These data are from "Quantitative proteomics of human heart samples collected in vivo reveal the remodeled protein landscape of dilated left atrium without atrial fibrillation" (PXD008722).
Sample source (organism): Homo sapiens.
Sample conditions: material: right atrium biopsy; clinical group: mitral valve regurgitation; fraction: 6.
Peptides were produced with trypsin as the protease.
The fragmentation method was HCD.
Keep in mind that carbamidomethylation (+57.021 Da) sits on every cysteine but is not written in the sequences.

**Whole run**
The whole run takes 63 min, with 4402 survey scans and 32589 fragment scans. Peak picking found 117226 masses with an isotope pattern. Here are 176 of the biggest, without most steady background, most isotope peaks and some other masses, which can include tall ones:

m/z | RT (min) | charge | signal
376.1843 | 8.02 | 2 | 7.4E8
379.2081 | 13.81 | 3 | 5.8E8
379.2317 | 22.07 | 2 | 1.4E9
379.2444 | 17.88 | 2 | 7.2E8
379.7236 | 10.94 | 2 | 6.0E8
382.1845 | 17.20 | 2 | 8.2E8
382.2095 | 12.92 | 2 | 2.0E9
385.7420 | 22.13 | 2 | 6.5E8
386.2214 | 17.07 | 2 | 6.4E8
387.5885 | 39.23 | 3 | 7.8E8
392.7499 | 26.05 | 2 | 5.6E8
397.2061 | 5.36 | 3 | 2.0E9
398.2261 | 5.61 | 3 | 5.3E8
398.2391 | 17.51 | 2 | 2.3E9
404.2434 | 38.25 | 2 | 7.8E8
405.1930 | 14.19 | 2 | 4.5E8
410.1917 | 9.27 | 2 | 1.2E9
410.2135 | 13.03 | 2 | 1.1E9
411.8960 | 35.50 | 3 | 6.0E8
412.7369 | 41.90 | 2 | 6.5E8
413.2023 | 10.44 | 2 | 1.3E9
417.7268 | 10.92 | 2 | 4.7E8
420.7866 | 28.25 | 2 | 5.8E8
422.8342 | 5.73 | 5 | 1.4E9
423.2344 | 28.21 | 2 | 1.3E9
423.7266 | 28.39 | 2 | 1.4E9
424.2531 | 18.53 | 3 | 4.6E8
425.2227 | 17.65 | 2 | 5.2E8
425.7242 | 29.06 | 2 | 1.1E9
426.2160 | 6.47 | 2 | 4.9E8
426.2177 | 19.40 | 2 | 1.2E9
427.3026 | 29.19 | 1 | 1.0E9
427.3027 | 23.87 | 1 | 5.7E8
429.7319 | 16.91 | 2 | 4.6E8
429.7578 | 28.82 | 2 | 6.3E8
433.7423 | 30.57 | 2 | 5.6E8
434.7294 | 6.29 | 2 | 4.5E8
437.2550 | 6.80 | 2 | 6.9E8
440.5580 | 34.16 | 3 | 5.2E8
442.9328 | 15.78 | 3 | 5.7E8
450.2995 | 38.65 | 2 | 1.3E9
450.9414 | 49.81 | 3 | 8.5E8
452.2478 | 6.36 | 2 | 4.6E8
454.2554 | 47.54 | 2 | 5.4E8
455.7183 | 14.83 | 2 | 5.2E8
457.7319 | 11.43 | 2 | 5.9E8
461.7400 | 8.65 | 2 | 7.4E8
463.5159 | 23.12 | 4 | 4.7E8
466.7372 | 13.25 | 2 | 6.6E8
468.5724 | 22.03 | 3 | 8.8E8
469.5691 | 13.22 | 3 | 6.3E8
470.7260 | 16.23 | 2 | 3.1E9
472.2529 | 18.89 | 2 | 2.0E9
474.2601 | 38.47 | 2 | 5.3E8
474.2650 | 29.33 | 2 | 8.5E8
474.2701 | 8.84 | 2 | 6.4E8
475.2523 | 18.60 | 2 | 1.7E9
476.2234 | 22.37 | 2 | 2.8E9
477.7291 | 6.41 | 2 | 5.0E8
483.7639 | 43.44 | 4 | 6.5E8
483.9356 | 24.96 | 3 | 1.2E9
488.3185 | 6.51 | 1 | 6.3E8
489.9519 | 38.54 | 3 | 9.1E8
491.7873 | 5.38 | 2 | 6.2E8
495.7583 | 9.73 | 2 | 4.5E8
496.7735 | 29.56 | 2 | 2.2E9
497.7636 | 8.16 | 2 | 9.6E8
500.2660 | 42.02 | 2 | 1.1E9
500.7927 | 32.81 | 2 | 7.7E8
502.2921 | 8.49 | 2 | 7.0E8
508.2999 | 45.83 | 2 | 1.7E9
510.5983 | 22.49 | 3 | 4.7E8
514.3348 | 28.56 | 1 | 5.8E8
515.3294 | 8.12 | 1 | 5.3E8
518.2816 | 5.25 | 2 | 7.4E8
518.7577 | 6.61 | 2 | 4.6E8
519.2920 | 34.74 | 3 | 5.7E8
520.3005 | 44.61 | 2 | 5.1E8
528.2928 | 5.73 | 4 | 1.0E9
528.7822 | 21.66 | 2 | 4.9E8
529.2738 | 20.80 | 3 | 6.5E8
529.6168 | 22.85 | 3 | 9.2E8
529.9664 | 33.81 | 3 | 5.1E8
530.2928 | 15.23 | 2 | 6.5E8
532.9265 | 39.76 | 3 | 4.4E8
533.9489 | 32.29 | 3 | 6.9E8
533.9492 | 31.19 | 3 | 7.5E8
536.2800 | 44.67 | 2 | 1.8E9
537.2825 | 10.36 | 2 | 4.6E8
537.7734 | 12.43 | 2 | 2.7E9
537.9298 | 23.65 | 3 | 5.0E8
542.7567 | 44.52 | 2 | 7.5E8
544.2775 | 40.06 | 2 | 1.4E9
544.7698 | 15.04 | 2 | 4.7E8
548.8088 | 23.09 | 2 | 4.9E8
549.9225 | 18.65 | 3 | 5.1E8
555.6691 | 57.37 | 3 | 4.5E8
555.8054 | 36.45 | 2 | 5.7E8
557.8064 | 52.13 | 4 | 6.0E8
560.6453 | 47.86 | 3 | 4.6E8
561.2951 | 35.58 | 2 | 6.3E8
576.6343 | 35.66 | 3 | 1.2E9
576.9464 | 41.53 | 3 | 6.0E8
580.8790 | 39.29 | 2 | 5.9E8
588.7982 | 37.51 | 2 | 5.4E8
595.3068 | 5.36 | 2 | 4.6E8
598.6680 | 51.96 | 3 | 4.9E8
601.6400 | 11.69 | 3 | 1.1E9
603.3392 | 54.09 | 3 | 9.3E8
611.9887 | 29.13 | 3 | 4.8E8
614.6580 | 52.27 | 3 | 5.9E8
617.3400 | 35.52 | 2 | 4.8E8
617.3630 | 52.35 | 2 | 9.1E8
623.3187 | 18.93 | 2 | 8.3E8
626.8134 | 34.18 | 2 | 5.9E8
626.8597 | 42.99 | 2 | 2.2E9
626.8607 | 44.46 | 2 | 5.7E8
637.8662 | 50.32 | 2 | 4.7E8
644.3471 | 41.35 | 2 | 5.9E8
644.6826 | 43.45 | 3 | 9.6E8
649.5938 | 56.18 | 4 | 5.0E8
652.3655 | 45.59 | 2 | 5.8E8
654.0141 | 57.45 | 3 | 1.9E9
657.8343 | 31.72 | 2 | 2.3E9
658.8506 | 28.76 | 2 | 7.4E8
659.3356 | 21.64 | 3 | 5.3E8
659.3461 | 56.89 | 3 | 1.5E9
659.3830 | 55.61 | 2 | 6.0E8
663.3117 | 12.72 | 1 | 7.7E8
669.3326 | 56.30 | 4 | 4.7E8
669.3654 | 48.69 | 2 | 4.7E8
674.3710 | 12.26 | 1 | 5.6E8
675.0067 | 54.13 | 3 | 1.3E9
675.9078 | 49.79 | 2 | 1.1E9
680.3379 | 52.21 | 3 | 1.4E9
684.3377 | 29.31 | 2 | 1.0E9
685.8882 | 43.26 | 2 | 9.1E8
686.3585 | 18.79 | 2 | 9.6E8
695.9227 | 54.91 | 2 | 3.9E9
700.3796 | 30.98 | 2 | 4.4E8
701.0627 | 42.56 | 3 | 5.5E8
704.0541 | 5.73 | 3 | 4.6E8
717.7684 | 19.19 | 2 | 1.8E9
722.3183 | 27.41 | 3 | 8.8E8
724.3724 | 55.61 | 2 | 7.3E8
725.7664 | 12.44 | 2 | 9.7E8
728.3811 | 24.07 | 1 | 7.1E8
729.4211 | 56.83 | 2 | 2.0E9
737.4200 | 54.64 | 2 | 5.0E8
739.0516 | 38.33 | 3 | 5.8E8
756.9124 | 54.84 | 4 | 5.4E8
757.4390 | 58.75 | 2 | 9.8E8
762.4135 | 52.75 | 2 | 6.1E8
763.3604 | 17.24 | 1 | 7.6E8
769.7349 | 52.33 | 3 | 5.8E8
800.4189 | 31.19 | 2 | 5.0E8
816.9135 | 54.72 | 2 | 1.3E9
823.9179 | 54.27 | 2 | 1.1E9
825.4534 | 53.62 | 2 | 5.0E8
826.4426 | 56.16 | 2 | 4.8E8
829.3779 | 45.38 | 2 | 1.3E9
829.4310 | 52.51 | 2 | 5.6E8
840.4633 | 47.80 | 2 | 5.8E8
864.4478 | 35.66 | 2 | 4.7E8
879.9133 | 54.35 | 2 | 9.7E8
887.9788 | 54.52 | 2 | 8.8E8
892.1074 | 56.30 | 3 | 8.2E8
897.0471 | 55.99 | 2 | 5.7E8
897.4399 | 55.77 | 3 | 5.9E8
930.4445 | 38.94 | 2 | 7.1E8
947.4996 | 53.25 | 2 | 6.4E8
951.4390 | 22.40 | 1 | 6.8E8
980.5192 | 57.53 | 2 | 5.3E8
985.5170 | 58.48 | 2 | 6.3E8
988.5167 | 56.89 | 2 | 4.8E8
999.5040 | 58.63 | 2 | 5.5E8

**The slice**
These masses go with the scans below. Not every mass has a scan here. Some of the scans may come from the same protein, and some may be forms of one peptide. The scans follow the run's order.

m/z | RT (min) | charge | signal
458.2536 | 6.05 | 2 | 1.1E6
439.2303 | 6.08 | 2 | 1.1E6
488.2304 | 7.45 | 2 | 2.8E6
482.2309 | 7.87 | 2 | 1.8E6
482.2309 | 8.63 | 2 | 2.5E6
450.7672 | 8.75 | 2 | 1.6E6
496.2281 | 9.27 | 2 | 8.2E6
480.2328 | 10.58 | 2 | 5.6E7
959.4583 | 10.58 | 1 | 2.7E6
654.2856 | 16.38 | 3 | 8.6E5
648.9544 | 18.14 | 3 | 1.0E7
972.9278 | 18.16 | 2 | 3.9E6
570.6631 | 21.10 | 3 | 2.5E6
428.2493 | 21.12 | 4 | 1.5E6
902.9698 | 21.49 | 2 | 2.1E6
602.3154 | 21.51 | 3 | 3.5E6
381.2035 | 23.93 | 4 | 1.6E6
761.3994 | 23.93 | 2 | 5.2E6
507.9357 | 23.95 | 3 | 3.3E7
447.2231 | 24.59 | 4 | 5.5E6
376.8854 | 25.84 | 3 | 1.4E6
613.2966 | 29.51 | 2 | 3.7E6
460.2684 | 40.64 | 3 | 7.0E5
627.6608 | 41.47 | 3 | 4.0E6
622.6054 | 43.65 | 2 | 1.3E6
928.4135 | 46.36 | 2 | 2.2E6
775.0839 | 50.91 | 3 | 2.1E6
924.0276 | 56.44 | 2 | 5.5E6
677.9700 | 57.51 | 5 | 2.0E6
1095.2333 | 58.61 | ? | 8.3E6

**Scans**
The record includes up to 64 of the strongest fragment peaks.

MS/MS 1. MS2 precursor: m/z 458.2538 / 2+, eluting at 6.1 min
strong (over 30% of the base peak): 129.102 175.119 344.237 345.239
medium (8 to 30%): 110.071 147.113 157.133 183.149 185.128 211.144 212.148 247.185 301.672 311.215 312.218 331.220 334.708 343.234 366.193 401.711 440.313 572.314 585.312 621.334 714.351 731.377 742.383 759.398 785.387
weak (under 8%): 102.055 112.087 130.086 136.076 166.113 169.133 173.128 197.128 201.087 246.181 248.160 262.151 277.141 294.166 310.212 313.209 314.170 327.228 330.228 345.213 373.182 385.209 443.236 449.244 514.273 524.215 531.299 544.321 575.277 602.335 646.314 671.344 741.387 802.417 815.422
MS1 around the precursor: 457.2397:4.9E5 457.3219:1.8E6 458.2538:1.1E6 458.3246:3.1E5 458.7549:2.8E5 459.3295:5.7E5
Ion assignments: y1 (175.119) | b2 (185.128) | a2 (157.133) | y5^2 (301.672) | y7^2 (401.711) | y6-17 (714.351) | y7-17 (785.387) | y2 (331.220) | y6^2 (366.193) | y5-17 (585.312) | y6 (731.377) | b3 (314.170) | y5 (602.335) | y7 (802.417) | R-17 immonium (112.087) | y4-17 (514.273) | precursor-18^2 (449.244) | b7 (741.387) | y4 (531.299) | E immonium (102.055) | y3-17 (443.236) | b4 (385.209) | y2-18 (313.209)
Leading candidate: LAEAAERR - 99%
Source protein: Small VCP/p97-interacting protein (SVIP, Q8NHG7)

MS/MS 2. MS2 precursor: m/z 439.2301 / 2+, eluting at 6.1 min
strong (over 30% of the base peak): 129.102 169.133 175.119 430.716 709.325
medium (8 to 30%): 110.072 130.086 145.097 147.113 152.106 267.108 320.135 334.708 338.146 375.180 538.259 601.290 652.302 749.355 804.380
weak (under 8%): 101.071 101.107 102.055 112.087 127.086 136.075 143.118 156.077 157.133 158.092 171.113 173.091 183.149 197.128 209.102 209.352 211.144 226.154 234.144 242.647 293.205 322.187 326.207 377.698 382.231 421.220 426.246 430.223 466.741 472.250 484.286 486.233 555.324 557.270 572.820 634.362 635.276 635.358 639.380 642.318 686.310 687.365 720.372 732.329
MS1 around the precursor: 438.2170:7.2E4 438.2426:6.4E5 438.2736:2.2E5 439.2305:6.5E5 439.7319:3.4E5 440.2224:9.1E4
Ion assignments: precursor-17^2 (430.716) | y1 (175.119) | y6 (749.355) | y5 (652.302) | y6^2 (375.180) | precursor-18^2 (430.223) | y1-17 (158.092) | R-17 immonium (112.087) | b6-17 (686.310) | b2 (226.154) | y6-17 (732.329) | y5-17 (635.276) | a1 (101.107)
Leading candidate: KPAW(+3.99)TDR - 85%; alternatively anything else - 15%
Source protein: Phosphatidylinositol 4,5-bisphosphate 5-phosphatase A (INPP5J, Q15735) (or a close relative)

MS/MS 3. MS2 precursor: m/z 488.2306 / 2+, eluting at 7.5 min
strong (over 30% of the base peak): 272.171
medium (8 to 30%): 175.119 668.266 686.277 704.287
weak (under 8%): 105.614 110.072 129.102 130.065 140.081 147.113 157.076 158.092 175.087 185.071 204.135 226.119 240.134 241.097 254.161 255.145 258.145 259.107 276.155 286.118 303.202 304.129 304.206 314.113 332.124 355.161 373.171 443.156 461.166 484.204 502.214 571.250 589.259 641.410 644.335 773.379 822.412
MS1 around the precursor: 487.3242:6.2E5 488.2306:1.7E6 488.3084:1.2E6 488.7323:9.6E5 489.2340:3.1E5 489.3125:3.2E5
Ion assignments: y2 (272.171) | b5-18 (686.277) | y1 (175.119) | b5 (704.287) | b2 (332.124) | b2-18 (314.113) | a1 (175.087) | a2 (304.129) | y2-17 (255.145) | int. EKD (373.171) | b3-18 (443.156) | y5 (644.335) | int. EK-18 (240.134) | b3 (461.166) | b4-18 (571.250) | y2-18 (254.161) | y6 (773.379) | int. EK (258.145) | int. EKD-18 (355.161) | int. EEKD (502.214) | y1-17 (158.092) | b4 (589.259)
Leading candidate: W(+15.99)EEKDPR - 90%
Source protein: NADH dehydrogenase [ubiquinone] 1 alpha subcomplex subunit 8 (NDUFA8, P51970)

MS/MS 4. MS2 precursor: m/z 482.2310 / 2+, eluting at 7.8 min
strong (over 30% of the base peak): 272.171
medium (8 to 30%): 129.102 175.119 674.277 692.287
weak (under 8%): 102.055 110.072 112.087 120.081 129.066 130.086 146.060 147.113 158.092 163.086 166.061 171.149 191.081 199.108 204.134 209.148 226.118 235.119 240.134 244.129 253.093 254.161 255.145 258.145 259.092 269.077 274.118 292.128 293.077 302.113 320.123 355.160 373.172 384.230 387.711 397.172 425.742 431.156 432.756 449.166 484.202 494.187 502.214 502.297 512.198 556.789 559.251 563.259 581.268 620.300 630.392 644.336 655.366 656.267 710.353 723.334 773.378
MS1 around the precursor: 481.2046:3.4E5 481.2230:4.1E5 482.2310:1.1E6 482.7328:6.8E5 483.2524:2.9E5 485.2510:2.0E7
Against scan 3, this peptide measures about 12.00 Da lighter. Recurring here: scan 3's y1, y2, y5 and y6. Shifted by that mass: that scan's b2 to 320.123, b3 to 449.166, b5 to 692.287.
Ion assignments: y2 (272.171) | b5 (692.287) | y1 (175.119) | b5-18 (674.277) | b2-18 (302.113) | y2-17 (255.145) | b2 (320.123) | int. EKD (373.172) | b3-18 (431.156) | a2 (292.128) | y2-18 (254.161) | int. EK-18 (240.134) | int. EEKD (502.214) | E immonium (102.055) | b3 (449.166) | b4-18 (559.251) | int. EKD-18 (355.160) | int. EK (258.145) | y5 (644.336) | a1 (163.086) | y1-17 (158.092) | int. KD (244.129) | int. EE (259.092) | R-17 immonium (112.087) | y6 (773.378)
Leading candidate: W(+3.99)EEKDPR - 90%
Source protein: NADH dehydrogenase [ubiquinone] 1 alpha subcomplex subunit 8 (NDUFA8, P51970)

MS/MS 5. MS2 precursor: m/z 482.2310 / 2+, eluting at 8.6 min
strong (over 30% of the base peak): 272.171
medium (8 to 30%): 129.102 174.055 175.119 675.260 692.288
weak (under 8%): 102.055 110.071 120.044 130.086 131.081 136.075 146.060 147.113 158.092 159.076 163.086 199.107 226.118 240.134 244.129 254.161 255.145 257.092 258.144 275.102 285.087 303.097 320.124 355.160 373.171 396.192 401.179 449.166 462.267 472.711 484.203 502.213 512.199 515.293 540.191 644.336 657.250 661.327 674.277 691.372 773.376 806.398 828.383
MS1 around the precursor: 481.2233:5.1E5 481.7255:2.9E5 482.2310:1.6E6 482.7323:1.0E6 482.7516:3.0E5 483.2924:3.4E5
The same precursor as scan 4. Recurring here: scan 4's b2, b3, b5, y1, y2, y5 and y6.
Ion assignments: y2 (272.171) | b5-17 (675.260) | y1 (175.119) | b5 (692.288) | y6 (773.376) | a1 (163.086) | int. EKD (373.171) | y5 (644.336) | y2-17 (255.145) | int. EK-18 (240.134) | E immonium (102.055) | y2-18 (254.161) | b2 (320.124) | int. EKD-18 (355.160) | b3 (449.166) | int. EK (258.144) | b5-18 (674.277) | int. KD (244.129) | int. EEKD (502.213) | y1-17 (158.092) | y4 (515.293)
Leading candidate: W(+3.99)EEKDPR - 90%
Source protein: NADH dehydrogenase [ubiquinone] 1 alpha subcomplex subunit 8 (NDUFA8, P51970)

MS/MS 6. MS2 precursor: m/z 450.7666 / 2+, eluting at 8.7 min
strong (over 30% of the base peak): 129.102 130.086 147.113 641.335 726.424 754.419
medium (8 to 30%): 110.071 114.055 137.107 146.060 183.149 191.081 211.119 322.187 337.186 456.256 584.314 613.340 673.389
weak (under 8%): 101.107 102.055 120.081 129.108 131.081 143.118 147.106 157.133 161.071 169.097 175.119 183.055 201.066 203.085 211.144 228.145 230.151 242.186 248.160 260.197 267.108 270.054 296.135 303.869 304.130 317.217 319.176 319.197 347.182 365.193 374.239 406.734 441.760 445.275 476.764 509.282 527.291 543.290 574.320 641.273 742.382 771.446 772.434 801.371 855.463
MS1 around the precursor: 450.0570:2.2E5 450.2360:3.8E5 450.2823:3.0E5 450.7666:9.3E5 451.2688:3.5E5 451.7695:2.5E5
Ion assignments: y1-18 (129.102) | b7 (641.335) | a8 (726.424) | y1 (147.113) | y1-17 (130.086) | b8 (754.419) | b4 (456.256) | a7 (613.340) | b6 (584.314) | y7 (673.389) | b2-17 (211.119) | y2 (260.197) | y5 (445.275) | precursor-18^2 (441.760) | b5 (527.291) | y6 (574.320) | y3 (317.217) | y8-17^2 (406.734) | y4 (374.239) | y2-18 (242.186) | K immonium (101.107) | b2 (228.145) | E immonium (102.055) | b5-18 (509.282)
Leading candidate: ARVEAGGLK - 99%
Source protein: N-terminal kinase-like protein (SCYL1, Q96KG9)

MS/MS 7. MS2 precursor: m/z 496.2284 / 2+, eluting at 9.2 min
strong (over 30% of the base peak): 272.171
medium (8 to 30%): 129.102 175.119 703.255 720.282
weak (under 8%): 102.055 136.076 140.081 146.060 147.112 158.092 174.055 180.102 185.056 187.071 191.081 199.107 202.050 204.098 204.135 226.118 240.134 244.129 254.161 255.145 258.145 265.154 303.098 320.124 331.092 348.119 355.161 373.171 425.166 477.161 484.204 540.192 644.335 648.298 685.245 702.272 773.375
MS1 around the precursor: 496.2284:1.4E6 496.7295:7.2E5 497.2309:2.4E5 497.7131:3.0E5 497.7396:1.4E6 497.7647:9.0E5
Relative to scan 3, the neutral mass is about 16.00 Da heavier. Shared peaks include that scan's y1, y2, y5 and y6. Shifted by that mass: scan 3's b2 to 348.119, b3 to 477.161, b5 to 720.282.
Ion assignments: y2 (272.171) | b5 (720.282) | b5-17 (703.255) | y1 (175.119) | int. EKD (373.171) | b2 (348.119) | y2-17 (255.145) | int. EK-18 (240.134) | b3 (477.161) | y2-18 (254.161) | int. KD (244.129) | y5 (644.335) | int. EKD-18 (355.161) | a2 (320.124) | b5-18 (702.272) | y1-17 (158.092) | int. EK (258.145) | y6 (773.375) | E immonium (102.055) | a1 (191.081)
Leading candidate: W(+31.99)EEKDPR - 90%
Source protein: NADH dehydrogenase [ubiquinone] 1 alpha subcomplex subunit 8 (NDUFA8, P51970)

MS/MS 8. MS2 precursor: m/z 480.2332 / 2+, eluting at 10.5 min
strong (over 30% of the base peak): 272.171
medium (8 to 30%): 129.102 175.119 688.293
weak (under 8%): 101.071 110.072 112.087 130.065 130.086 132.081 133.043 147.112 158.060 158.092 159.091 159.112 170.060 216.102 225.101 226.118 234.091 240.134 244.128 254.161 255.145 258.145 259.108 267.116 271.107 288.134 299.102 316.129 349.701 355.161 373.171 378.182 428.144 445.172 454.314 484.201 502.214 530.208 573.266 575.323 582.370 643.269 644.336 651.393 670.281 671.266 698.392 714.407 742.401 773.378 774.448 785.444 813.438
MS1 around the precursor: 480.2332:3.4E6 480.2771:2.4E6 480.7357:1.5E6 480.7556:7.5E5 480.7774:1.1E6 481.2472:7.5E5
Against scan 4, this peptide measures about 4.00 Da lighter. Recurring here: that scan's y1, y2, y5 and y6. Shifted by that mass: scan 4's b2 to 316.129, b3 to 445.172, b5 to 688.293.
Ion assignments: y2 (272.171) | b5 (688.293) | y1 (175.119) | W immonium (159.091) | b5-17 (671.266) | int. EKD (373.171) | b2 (316.129) | y5 (644.336) | y2-17 (255.145) | y6 (773.378) | b5-18 (670.281) | int. EK-18 (240.134) | b3 (445.172) | int. EKD-18 (355.161) | int. EEKD (502.214) | y2-18 (254.161) | a2 (288.134) | int. EK (258.145) | b4 (573.266) | R-17 immonium (112.087) | y1-17 (158.092) | int. KD (244.128)
Leading candidate: WEEKDPR - 99%
Source protein: NADH dehydrogenase [ubiquinone] 1 alpha subcomplex subunit 8 (NDUFA8, P51970)
Probably mixed in: RALIQCAK (2+), giving y1 (147.112) | y3 (378.182) | b4 (454.314) | b5 (582.370) | b6 (742.401) | b7 (813.438)

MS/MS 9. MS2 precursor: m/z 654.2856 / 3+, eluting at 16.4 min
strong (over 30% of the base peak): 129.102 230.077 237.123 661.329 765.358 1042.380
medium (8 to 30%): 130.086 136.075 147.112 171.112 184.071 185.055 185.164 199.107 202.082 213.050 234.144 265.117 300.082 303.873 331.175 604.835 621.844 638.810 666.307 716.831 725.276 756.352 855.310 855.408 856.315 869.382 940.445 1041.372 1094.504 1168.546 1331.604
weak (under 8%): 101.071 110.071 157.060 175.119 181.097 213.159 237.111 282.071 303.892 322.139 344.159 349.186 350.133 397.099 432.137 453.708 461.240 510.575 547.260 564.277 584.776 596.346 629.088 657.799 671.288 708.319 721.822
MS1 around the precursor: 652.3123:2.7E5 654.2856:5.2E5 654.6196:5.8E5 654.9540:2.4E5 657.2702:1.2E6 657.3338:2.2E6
Ion assignments: int. TY-28 (237.123) | y13^2 (765.358) | y5 (661.329) | b2 (230.077) | y1-18 (129.102) | y10 (1168.546) | a2 (202.082) | y11^2 (666.307) | Y immonium (136.075) | int. PT (199.107) | int. TY (265.117) | y1 (147.112) | y7 (855.408) | y2-18 (331.175) | int. PT-28 (171.112) | y11 (1331.604) | y13-18^2 (756.352) | y9-17 (1094.504) | b2-17 (213.050) | y1-17 (130.086) | y12^2 (716.831) | b3-17 (300.082) | int. TYG (322.139) | y10^2 (584.776) | Q immonium (101.071) | y2 (349.186) | int. PT-18 (181.097) | H immonium (110.071) | y12-17^2 (708.319) | b4 (432.137) | y11-17^2 (657.799) | y4 (564.277)
Leading candidate: NDSDPTYGQQGHPNTW(+15.99)K - 90%
Source protein: Lipoma-preferred partner (LPP, Q93052)

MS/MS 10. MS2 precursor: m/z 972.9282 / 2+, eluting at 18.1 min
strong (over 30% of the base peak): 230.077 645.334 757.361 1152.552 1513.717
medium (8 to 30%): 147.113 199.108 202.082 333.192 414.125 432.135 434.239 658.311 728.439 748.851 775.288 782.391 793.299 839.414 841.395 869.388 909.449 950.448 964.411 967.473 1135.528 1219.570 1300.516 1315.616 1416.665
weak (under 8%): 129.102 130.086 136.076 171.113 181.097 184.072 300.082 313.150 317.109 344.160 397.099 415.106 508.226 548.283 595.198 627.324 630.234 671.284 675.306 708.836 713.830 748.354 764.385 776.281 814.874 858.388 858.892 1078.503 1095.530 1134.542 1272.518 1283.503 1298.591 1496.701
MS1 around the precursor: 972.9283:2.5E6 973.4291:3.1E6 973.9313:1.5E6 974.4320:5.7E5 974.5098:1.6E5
Compared with scan 9, the neutral mass is about 15.99 Da lighter. Recurring here: scan 9's b2, b4 and y1. Shifted by that mass: that scan's y2 to 333.192, y4 to 548.283, y5 to 645.334, y7 to 839.414, y10 to 1152.552.
Ion assignments: y5 (645.334) | y13^2 (757.361) | y10 (1152.552) | y13 (1513.717) | b2 (230.077) | y7 (839.414) | y11 (1315.616) | b4 (432.135) | y13-17^2 (748.851) | y2 (333.192) | y8 (967.473) | b12 (1300.516) | y12 (1416.665) | y10-17 (1135.528) | y3 (434.239) | b4-18 (414.125) | y11^2 (658.311) | b7 (793.299) | int. PT (199.108) | y8-17 (950.448) | y1 (147.113) | a2 (202.082) | b7-18 (775.288) | y6 (782.391) | precursor-17^2 (964.411) | y15^2 M+1 (858.892) | y13-18^2 (748.354) | int. PT-18 (181.097) | b6 (630.234) | int. PT-28 (171.113) | y5-18 (627.324) | a12 (1272.518) | y13-17 (1496.701) | y12^2 (708.836) | y4 (548.283) | y15^2 (858.388) | y14^2 (814.874) | b3 (317.109) | b3-17 (300.082) | y1-18 (129.102) | y9 (1095.530) | int. PTYGQQ (675.306) | Y immonium (136.076) | y9-17 (1078.503) | y1-17 (130.086) | int. PNT (313.150) | y10-18 (1134.542) | b4-17 (415.106) | y11-17 (1298.591) | y6-18 (764.385)
Leading candidate: NDSDPTYGQQGHPNTWK - 99%
Source protein: Lipoma-preferred partner (LPP, Q93052)

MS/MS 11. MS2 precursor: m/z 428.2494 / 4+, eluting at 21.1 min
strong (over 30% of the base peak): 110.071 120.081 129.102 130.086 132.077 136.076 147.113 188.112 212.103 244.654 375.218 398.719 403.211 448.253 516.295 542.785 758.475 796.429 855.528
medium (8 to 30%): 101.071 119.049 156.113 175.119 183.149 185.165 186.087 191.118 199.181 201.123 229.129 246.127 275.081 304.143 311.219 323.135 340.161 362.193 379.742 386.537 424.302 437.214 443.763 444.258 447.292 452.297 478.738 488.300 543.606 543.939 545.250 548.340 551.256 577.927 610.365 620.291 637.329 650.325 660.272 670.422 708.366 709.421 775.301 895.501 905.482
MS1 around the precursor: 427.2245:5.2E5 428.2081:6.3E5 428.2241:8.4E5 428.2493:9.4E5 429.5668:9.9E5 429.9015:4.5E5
Ion assignments: y1-18 (129.102) | b3 (403.211) | b4 (516.295) | y8 (855.528) | a3 (375.218) | y1 (147.113) | y7 (758.475) | y1-17 (130.086) | int. PNQ (340.161) | b2 (304.143) | y5 (548.340) | a4 (488.300) | b4-64 (452.297) | Q immonium (101.071) | int. PNQP (437.214) | y4 (447.292) | y7^2 (379.742)
Leading candidate: RM(+15.99)VIPNQPPLTATKK - 99%
Source protein: Lipoma-preferred partner (LPP, Q93052)

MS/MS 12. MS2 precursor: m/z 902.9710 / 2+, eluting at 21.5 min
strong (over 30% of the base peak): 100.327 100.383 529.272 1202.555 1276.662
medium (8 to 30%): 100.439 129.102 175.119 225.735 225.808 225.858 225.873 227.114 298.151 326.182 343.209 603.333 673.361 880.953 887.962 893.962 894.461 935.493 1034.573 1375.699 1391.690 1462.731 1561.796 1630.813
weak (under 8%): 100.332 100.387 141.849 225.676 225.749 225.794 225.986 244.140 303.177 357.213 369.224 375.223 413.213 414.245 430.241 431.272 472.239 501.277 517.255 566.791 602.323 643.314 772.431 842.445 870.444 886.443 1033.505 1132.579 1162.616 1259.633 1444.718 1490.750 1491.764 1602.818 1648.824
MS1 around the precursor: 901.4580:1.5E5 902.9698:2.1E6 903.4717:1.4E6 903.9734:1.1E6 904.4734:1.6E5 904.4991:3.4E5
Ion assignments: b5 (529.272) | y12 (1276.662) | precursor-17^2 (894.461) | y3-17 (326.182) | y9 (935.493) | y1 (175.119) | precursor-18^2 (893.962) | b14 (1462.731) | y7 (673.361) | y13 (1391.690) | y15 (1561.796) | b2-17 (227.114) | b13 (1375.699) | y3 (343.209) | b16 (1630.813) | b3-17 (298.151) | b10 (1132.579) | y8 (772.431) | b2 (244.140) | b8 (870.444) | y6 (602.323) | y11 (1162.616) | y4 (430.241) | y4-17 (413.213) | b4 (414.245) | b9 (1033.505) | y12-17 (1259.633) | b6 (643.314) | a16 (1602.818) | y5 (501.277) | b9^2 (517.255) | b14-18 (1444.718) | y14 M+1 (1491.764) | y14 (1490.750) | b10^2 (566.791) | a8 (842.445)
Leading candidate: SRAVDNQVYVATASPAR - 99%
Source protein: Omega-amidase NIT2 (NIT2, Q9NQR4)

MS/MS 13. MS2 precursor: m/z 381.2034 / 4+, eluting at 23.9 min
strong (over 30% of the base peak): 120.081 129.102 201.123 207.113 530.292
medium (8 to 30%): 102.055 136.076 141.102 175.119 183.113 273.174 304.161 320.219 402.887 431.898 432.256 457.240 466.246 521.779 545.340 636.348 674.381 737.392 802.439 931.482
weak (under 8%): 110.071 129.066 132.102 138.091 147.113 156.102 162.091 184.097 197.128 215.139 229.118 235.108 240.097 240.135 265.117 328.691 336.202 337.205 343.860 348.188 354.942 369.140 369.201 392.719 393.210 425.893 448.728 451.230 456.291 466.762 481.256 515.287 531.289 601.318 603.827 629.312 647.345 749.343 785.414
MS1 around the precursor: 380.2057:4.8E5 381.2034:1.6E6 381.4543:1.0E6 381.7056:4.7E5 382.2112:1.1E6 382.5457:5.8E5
Ion assignments: a2 (201.123) | int. SF-28 (207.113) | y8^2 (530.292) | F immonium (120.081) | y1 (175.119) | y3 (432.256) | y2 (304.161) | y7 (931.482) | y10^3 (431.898) | y7-18^2 (457.240) | y4 (545.340) | y6 (802.439) | y4^2 (273.174) | y5 (674.381) | y8-17^2 (521.779) | E immonium (102.055) | y7^2 (466.246) | y9^3 (402.887) | y9^2 (603.827) | y6-17^2 (393.210) | y6-18^2 (392.719) | b2 (229.118) | int. SF (235.108) | y5-18^2 (328.691) | y10^2 (647.345) | y6-17 (785.414)
Leading candidate: DLSFKEQELKER - 99%
Source protein: Isoform ZAKbeta of Mitogen-activated protein kinase kinase kinase 20 (MAP3K20, Q9NYL2-2) (or a close relative)

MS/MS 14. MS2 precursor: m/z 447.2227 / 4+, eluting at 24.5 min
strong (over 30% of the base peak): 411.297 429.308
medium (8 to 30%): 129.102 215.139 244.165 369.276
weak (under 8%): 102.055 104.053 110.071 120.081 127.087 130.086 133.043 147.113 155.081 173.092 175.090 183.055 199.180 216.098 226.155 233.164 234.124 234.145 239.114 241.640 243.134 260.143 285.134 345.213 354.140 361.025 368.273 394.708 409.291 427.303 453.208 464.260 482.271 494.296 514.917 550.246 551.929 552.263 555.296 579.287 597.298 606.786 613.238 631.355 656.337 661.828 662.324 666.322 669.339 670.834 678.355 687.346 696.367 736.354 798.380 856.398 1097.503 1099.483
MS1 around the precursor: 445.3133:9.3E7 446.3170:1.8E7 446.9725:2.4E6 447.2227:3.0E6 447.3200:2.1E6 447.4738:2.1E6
Ion assignments: y1-18 (129.102) | a2 (215.139) | y2 (244.165) | H immonium (110.071) | E immonium (102.055) | y1 (147.113) | y5 (597.298) | y11^2 (670.834) | b2 (243.134) | C(cam) immonium (133.043) | y10^2 (606.786) | y6 (696.367) | y3 (345.213) | y1-17 (130.086) | y4 (482.271) | int. DHT (354.140) | y4-18 (464.260) | M immonium (104.053) | y9^2 (550.246) | y11-17^2 (662.324) | y7 (856.398) | b5-18 (555.296) | y12^2 (736.354) | y9 (1099.483) | y2-18 (226.155) | y13^3 (514.917) | y5-18 (579.287) | y4^2 (241.640) | y11-18^2 (661.828) | int. VDHT (453.208) | y6-18 (678.355)
Leading candidate: LEAMKLNECVDHTPK as its M+1 isotope - 99%
Source protein: Glutathione S-transferase omega-1 (GSTO1, P78417)

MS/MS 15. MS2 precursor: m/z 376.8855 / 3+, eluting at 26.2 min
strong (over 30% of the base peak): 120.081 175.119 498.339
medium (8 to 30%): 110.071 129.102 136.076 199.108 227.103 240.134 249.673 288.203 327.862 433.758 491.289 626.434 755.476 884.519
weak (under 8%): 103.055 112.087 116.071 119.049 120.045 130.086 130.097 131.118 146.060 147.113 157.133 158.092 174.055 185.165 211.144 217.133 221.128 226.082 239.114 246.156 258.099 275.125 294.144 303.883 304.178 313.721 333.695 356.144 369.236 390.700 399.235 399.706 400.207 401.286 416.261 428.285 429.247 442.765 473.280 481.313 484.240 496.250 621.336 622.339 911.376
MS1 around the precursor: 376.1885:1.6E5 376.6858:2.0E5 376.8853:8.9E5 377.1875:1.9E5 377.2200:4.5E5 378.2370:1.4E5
Ion assignments: F immonium (120.081) | y1 (175.119) | y4 (498.339) | y8^3 (327.862) | y8^2 (491.289) | y6 (755.476) | y7-18^2 (433.758) | int. PE (227.103) | y7 (884.519) | int. PE-28 (199.108) | y2 (288.203) | y5 (626.434) | y4^2 (249.673) | y3 (401.286) | int. PEE (356.144) | y1-17 (158.092) | y7^2 (442.765) | int. PEEK (484.240) | a2 (217.133) | y4-17 (481.313) | y5^2 (313.721) | R-17 immonium (112.087) | int. PL (211.144) | y6-18^2 (369.236)
Leading candidate: FPEEKPLLR - 99%
Source protein: Isoform 3 of Protein NDRG4 (NDRG4, Q9ULP0-3) (or a close relative)

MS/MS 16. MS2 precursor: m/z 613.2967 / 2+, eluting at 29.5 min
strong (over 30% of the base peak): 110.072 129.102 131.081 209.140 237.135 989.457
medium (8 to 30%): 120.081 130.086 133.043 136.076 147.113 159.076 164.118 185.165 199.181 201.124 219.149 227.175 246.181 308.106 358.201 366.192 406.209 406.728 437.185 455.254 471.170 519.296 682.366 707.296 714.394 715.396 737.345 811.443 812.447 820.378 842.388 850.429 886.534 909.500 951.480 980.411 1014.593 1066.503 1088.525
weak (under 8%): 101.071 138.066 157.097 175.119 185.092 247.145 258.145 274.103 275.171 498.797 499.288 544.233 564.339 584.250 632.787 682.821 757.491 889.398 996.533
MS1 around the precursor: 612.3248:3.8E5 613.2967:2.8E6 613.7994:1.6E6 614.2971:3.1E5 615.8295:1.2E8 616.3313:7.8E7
Ion assignments: a2 (209.140) | H immonium (110.072) | y7 (989.457) | b2 (237.135) | y1-18 (129.102) | y1 (147.113) | y8 (1088.525) | y3 (406.209) | F immonium (120.081) | y1-17 (130.086) | b6 (820.378) | b5 (707.296) | Y immonium (136.076) | b3-18 (366.192) | C(cam) immonium (133.043) | y6 (842.388) | int. FCY (471.170) | int. VF-28 (219.149) | b7 (980.411) | y4 (519.296) | int. FC (308.106) | y2 (246.181) | int. CYL (437.185) | b4 (544.233) | int. VF (247.145) | int. FCYL (584.250)
Leading candidate: HVFCYLCVK - 99%
Source protein: E3 ubiquitin-protein ligase RNF146 (RNF146, Q9NTX7)

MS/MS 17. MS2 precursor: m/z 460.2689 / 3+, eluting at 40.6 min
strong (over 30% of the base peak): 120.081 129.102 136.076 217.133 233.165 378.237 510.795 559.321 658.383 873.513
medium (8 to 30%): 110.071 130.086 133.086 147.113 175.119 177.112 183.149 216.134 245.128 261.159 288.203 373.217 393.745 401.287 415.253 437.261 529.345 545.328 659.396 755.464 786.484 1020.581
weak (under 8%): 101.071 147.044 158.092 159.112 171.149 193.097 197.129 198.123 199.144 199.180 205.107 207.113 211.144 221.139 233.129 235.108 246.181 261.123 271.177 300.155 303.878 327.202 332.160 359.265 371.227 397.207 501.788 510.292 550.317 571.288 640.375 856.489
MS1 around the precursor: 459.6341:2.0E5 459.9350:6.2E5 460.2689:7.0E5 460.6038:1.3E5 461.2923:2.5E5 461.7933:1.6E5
Ion assignments: F immonium (120.081) | a2 (233.165) | y7 (873.513) | int. PF-28 (217.133) | y5 (658.383) | y8^2 (510.795) | y9^2 (559.321) | y9^3 (373.217) | y8 (1020.581) | y1 (175.119) | y7^2 (437.261) | y4 (529.345) | int. PF (245.128) | y6 (786.484) | int. IP-28 (183.149) | int. SK (216.134) | y2 (288.203) | y6^2 (393.745) | y3 (401.287) | b2 (261.159) | y8-18^2 (501.788) | y9-18^2 (550.317) | int. PFS (332.160) | int. FS-28 (207.113) | y7-17 (856.489) | int. IP (211.144) | Q immonium (101.071) | int. FS (235.108) | int. SK-18 (198.123) | y2-17 (271.177) | y1-17 (158.092) | y5-18 (640.375)
Leading candidate: FIPFSKEQLLR as its M+1 isotope - 99%
Source protein: Transmembrane protein 143 (TMEM143, Q96AN5)

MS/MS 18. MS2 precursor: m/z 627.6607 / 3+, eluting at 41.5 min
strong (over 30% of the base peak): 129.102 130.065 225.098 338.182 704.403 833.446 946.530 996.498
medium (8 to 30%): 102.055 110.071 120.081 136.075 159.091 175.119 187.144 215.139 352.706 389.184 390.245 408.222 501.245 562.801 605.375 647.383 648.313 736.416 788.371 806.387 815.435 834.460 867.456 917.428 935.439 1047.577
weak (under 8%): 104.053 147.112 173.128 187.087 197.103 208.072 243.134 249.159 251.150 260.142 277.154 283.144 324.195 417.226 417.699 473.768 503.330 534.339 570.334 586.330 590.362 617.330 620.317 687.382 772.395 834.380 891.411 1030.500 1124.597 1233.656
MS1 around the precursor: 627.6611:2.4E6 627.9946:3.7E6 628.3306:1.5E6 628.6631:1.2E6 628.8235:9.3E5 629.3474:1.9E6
Ion assignments: y7 (704.403) | y8 (833.446) | b2 (225.098) | y9 (946.530) | b3 (338.182) | b5 (648.313) | b7-18 (917.428) | W immonium (159.091) | y1 (175.119) | y10 (1047.577) | b4 (501.245) | b7 (935.439) | y6 (647.383) | F immonium (120.081) | y8-18 (815.435) | y8-18^2 (408.222) | y3 (390.245) | E immonium (102.055) | y7^2 (352.706) | int. TL (215.139) | H immonium (110.071) | int. TL-28 (187.144) | Y immonium (136.075) | int. IY (277.154) | a5 (620.317) | y11 (1233.656) | y4 (503.330) | y5 (590.362) | y8^2 (417.226) | int. LE (243.134) | a2 (197.103) | y9^2 (473.768) | int. IY-28 (249.159) | y7-17 (687.382) | y13^2 (772.395) | y6^2 (324.195) | int. HI (251.150) | y11^2 (617.330) | b6^2 (417.699)
Leading candidate: SHIYFWTLEGGSLSKR - 99%
Source protein: Echinoderm microtubule-associated protein-like 2 (EML2, O95834)

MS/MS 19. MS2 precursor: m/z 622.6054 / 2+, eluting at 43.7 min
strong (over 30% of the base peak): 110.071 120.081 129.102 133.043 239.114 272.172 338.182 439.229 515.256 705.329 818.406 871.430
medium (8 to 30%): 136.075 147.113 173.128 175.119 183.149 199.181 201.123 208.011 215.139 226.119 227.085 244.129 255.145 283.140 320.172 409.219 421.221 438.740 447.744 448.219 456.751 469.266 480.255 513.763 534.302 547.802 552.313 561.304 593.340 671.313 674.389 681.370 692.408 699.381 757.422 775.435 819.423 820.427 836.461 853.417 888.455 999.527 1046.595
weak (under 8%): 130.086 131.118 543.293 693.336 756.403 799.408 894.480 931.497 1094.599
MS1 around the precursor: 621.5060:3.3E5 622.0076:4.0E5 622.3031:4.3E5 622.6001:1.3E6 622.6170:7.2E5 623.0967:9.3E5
Ion assignments: no ion series assigned
Leading candidate: not identified

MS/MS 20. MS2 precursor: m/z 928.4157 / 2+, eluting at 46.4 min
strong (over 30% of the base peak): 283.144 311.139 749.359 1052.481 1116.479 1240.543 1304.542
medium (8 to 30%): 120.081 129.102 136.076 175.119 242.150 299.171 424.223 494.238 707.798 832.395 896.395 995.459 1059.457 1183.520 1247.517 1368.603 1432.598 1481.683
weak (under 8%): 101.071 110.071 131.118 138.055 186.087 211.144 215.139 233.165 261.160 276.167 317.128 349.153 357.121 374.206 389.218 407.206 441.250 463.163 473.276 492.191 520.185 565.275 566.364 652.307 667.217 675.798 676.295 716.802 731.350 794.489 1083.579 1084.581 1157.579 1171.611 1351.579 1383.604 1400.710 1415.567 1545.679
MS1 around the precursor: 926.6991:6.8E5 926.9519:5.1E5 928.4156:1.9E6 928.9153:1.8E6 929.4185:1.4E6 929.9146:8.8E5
Ion assignments: y7 (749.359) | b2 (311.139) | y12-64 (1240.543) | a2 (283.144) | y12 (1304.542) | y10-64 (1052.481) | y10 (1116.479) | y8 (896.395) | Y immonium (136.076) | y13-64 (1368.603) | y13 (1432.598) | y8-64 (832.395) | F immonium (120.081) | y11-64 (1183.520) | y11 (1247.517) | b3 (424.223) | y9 (1059.457) | y9-64 (995.459) | int. LQ (242.150) | y4 (494.238) | y14-64 (1481.683) | y1 (175.119) | int. LQG (299.171) | y13-18^2 (707.798) | y14 (1545.679) | y5 (565.275) | y3 (407.206) | y2 (276.167) | int. FL-28 (233.165) | Q immonium (101.071) | int. FL (261.160) | y13-17 (1415.567) | int. QGM (317.128) | int. FLQ (389.218) | int. QG (186.087) | y6 (652.307) | y13^2 (716.802) | y7-18 (731.350)
Leading candidate: YFLQGMGYM(+15.99)PSASMTR - 99%
Source protein: Isoform 3 of Protein NDRG4 (NDRG4, Q9ULP0-3) (or a close relative)

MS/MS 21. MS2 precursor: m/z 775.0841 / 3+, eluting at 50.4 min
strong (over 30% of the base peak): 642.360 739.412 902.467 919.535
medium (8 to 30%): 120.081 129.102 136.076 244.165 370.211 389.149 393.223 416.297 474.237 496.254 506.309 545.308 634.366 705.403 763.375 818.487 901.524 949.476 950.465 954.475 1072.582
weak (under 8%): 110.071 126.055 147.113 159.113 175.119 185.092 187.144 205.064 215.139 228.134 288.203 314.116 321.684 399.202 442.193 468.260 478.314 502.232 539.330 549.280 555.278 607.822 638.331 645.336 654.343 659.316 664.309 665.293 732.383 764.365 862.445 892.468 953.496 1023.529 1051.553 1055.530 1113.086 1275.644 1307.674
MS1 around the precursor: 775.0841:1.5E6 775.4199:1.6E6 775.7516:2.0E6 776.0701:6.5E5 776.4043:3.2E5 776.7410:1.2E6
Ion assignments: y7 (739.412) | b9 (919.535) | y6 (642.360) | b8 (818.487) | b9-18 (901.524) | b7 (705.403) | y1-18 (129.102) | Y immonium (136.076) | int. PPPGF (496.254) | int. PSM(+15.99)G (389.149) | y7^2 (370.211) | y5 (545.308) | y2 (244.165) | b6 (634.366) | b5 (506.309) | F immonium (120.081) | y10 (1072.582) | b4 (393.223) | int. PSM(+15.99)GLY (665.293) | y1 (147.113) | H immonium (110.071) | b13 (1307.674) | b13^2 (654.343) | b13-18^2 (645.336) | int. PPGF (399.202) | int. PSM(+15.99)GL (502.232) | int. LT-28 (187.144) | int. LT (215.139) | int. M(+15.99)G (205.064) | y6^2 (321.684) | a5 (478.314) | int. PS (185.092)
Leading candidate: ALAHLQALTPSM(+15.99)GLYPPPGFPK as its M+1 isotope - 95%
Source protein: Transmembrane protein 143 (TMEM143, Q96AN5)

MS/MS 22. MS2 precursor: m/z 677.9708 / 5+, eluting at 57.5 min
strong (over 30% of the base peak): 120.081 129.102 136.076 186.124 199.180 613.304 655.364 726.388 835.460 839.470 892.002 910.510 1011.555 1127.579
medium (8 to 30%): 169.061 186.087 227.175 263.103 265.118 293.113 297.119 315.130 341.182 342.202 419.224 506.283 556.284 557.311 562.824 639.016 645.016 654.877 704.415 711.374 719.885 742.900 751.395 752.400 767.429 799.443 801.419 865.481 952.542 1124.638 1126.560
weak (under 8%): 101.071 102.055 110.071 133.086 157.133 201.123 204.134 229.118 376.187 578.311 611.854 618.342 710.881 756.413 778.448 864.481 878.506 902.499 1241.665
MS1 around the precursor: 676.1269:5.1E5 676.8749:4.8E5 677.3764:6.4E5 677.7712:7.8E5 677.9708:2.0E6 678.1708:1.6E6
Ion assignments: Y immonium (136.076) | y1-18 (129.102) | b15^2 (835.460) | y11 (1011.555) | y8 (726.388) | y7 (613.304) | int. IL-28 (199.180) | b16^2 (892.002) | y14^2 (655.364) | b2 (186.124) | y10 (910.510) | F immonium (120.081) | int. GQ (186.087) | y15^2 (719.885) | y12 (1124.638) | int. YE (293.113) | y11^2 (506.283) | y16^2 (801.419) | b7-17 M+1 (752.400) | int. EGQ-18 (297.119) | y5 (419.224) | int. IL (227.175) | b15^3 (557.311) | int. EGQ (315.130) | int. YE-28 (265.118) | y12^2 (562.824) | b13^2 (704.415) | b9 (952.542) | b7-17 (751.395) | b12^2 (654.877) | y6 (556.284) | b19^3 (711.374) | int. FD (263.103) | int. KPD (341.182) | y15-18^2 (710.881) | int. DL (229.118) | int. DL-28 (201.123) | H immonium (110.071) | int. FDI (376.187) | y13-17^2 (618.342) | y2 (204.134) | Q immonium (101.071) | E immonium (102.055) | b3-18^2 (133.086)
Leading candidate: GKPDKIEALKDLVFDIYEGQITAILGHSGAGK as its M+2 isotope - 99%
Source protein: ABC-type organic anion transporter ABCA8 (ABCA8, O94911)

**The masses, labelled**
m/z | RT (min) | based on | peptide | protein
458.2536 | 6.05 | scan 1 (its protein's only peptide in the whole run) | LAEAAERR | SVIP (rests on one peptide)
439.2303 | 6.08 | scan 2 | KPAW(+3.99)TDR | INPP5J (or a close relative)
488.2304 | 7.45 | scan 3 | W(+15.99)EEKDPR | NDUFA8
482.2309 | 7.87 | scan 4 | W(+3.99)EEKDPR | NDUFA8
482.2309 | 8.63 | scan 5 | W(+3.99)EEKDPR | NDUFA8
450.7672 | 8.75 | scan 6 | ARVEAGGLK | SCYL1
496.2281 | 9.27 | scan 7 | W(+31.99)EEKDPR | NDUFA8
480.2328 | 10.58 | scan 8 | WEEKDPR | NDUFA8
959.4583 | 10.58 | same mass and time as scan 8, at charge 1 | WEEKDPR | NDUFA8
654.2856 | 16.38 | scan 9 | NDSDPTYGQQGHPNTW(+15.99)K | LPP
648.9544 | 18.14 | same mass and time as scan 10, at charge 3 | NDSDPTYGQQGHPNTWK | LPP
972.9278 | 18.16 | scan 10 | NDSDPTYGQQGHPNTWK | LPP
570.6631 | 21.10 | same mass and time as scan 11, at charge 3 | RM(+15.99)VIPNQPPLTATKK | LPP
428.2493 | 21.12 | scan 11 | RM(+15.99)VIPNQPPLTATKK | LPP
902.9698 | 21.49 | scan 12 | SRAVDNQVYVATASPAR | NIT2
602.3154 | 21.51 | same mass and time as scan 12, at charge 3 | SRAVDNQVYVATASPAR | NIT2
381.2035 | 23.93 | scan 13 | DLSFKEQELKER | MAP3K20 (or a close relative)
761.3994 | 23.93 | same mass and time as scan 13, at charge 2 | DLSFKEQELKER | MAP3K20 (or a close relative)
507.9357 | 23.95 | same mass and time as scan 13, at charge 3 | DLSFKEQELKER | MAP3K20 (or a close relative)
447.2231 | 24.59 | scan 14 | LEAMKLNECVDHTPK as its M+1 isotope | GSTO1
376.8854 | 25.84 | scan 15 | FPEEKPLLR | NDRG4 (or a close relative)
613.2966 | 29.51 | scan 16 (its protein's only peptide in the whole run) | HVFCYLCVK | RNF146 (rests on one peptide)
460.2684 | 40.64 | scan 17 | FIPFSKEQLLR as its M+1 isotope | TMEM143
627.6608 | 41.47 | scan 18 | SHIYFWTLEGGSLSKR | EML2
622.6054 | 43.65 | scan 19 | unlabelled | -
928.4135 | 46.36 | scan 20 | YFLQGMGYM(+15.99)PSASMTR | NDRG4 (or a close relative)
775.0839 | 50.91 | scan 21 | ALAHLQALTPSM(+15.99)GLYPPPGFPK as its M+1 isotope | TMEM143
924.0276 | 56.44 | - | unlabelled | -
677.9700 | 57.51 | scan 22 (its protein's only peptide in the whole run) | GKPDKIEALKDLVFDIYEGQITAILGHSGAGK as its M+2 isotope | ABCA8 (rests on one peptide)
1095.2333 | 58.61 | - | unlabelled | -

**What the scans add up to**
- Scans 9, 10 and 11: 2 peptides of Lipoma-preferred partner (LPP, Q93052). These scans cover residues 163-177 and 311-327 of its 612 residues.
- Scans 15 and 20: 2 peptides of Isoform 3 of Protein NDRG4 (NDRG4, Q9ULP0-3). These scans cover residues 9-17 and 313-328 of its 371 residues. Each could also come from a close relative.
- Scans 17 and 21: 2 peptides of Transmembrane protein 143 (TMEM143, Q96AN5). These scans cover residues 74-84 and 417-438 of its 459 residues.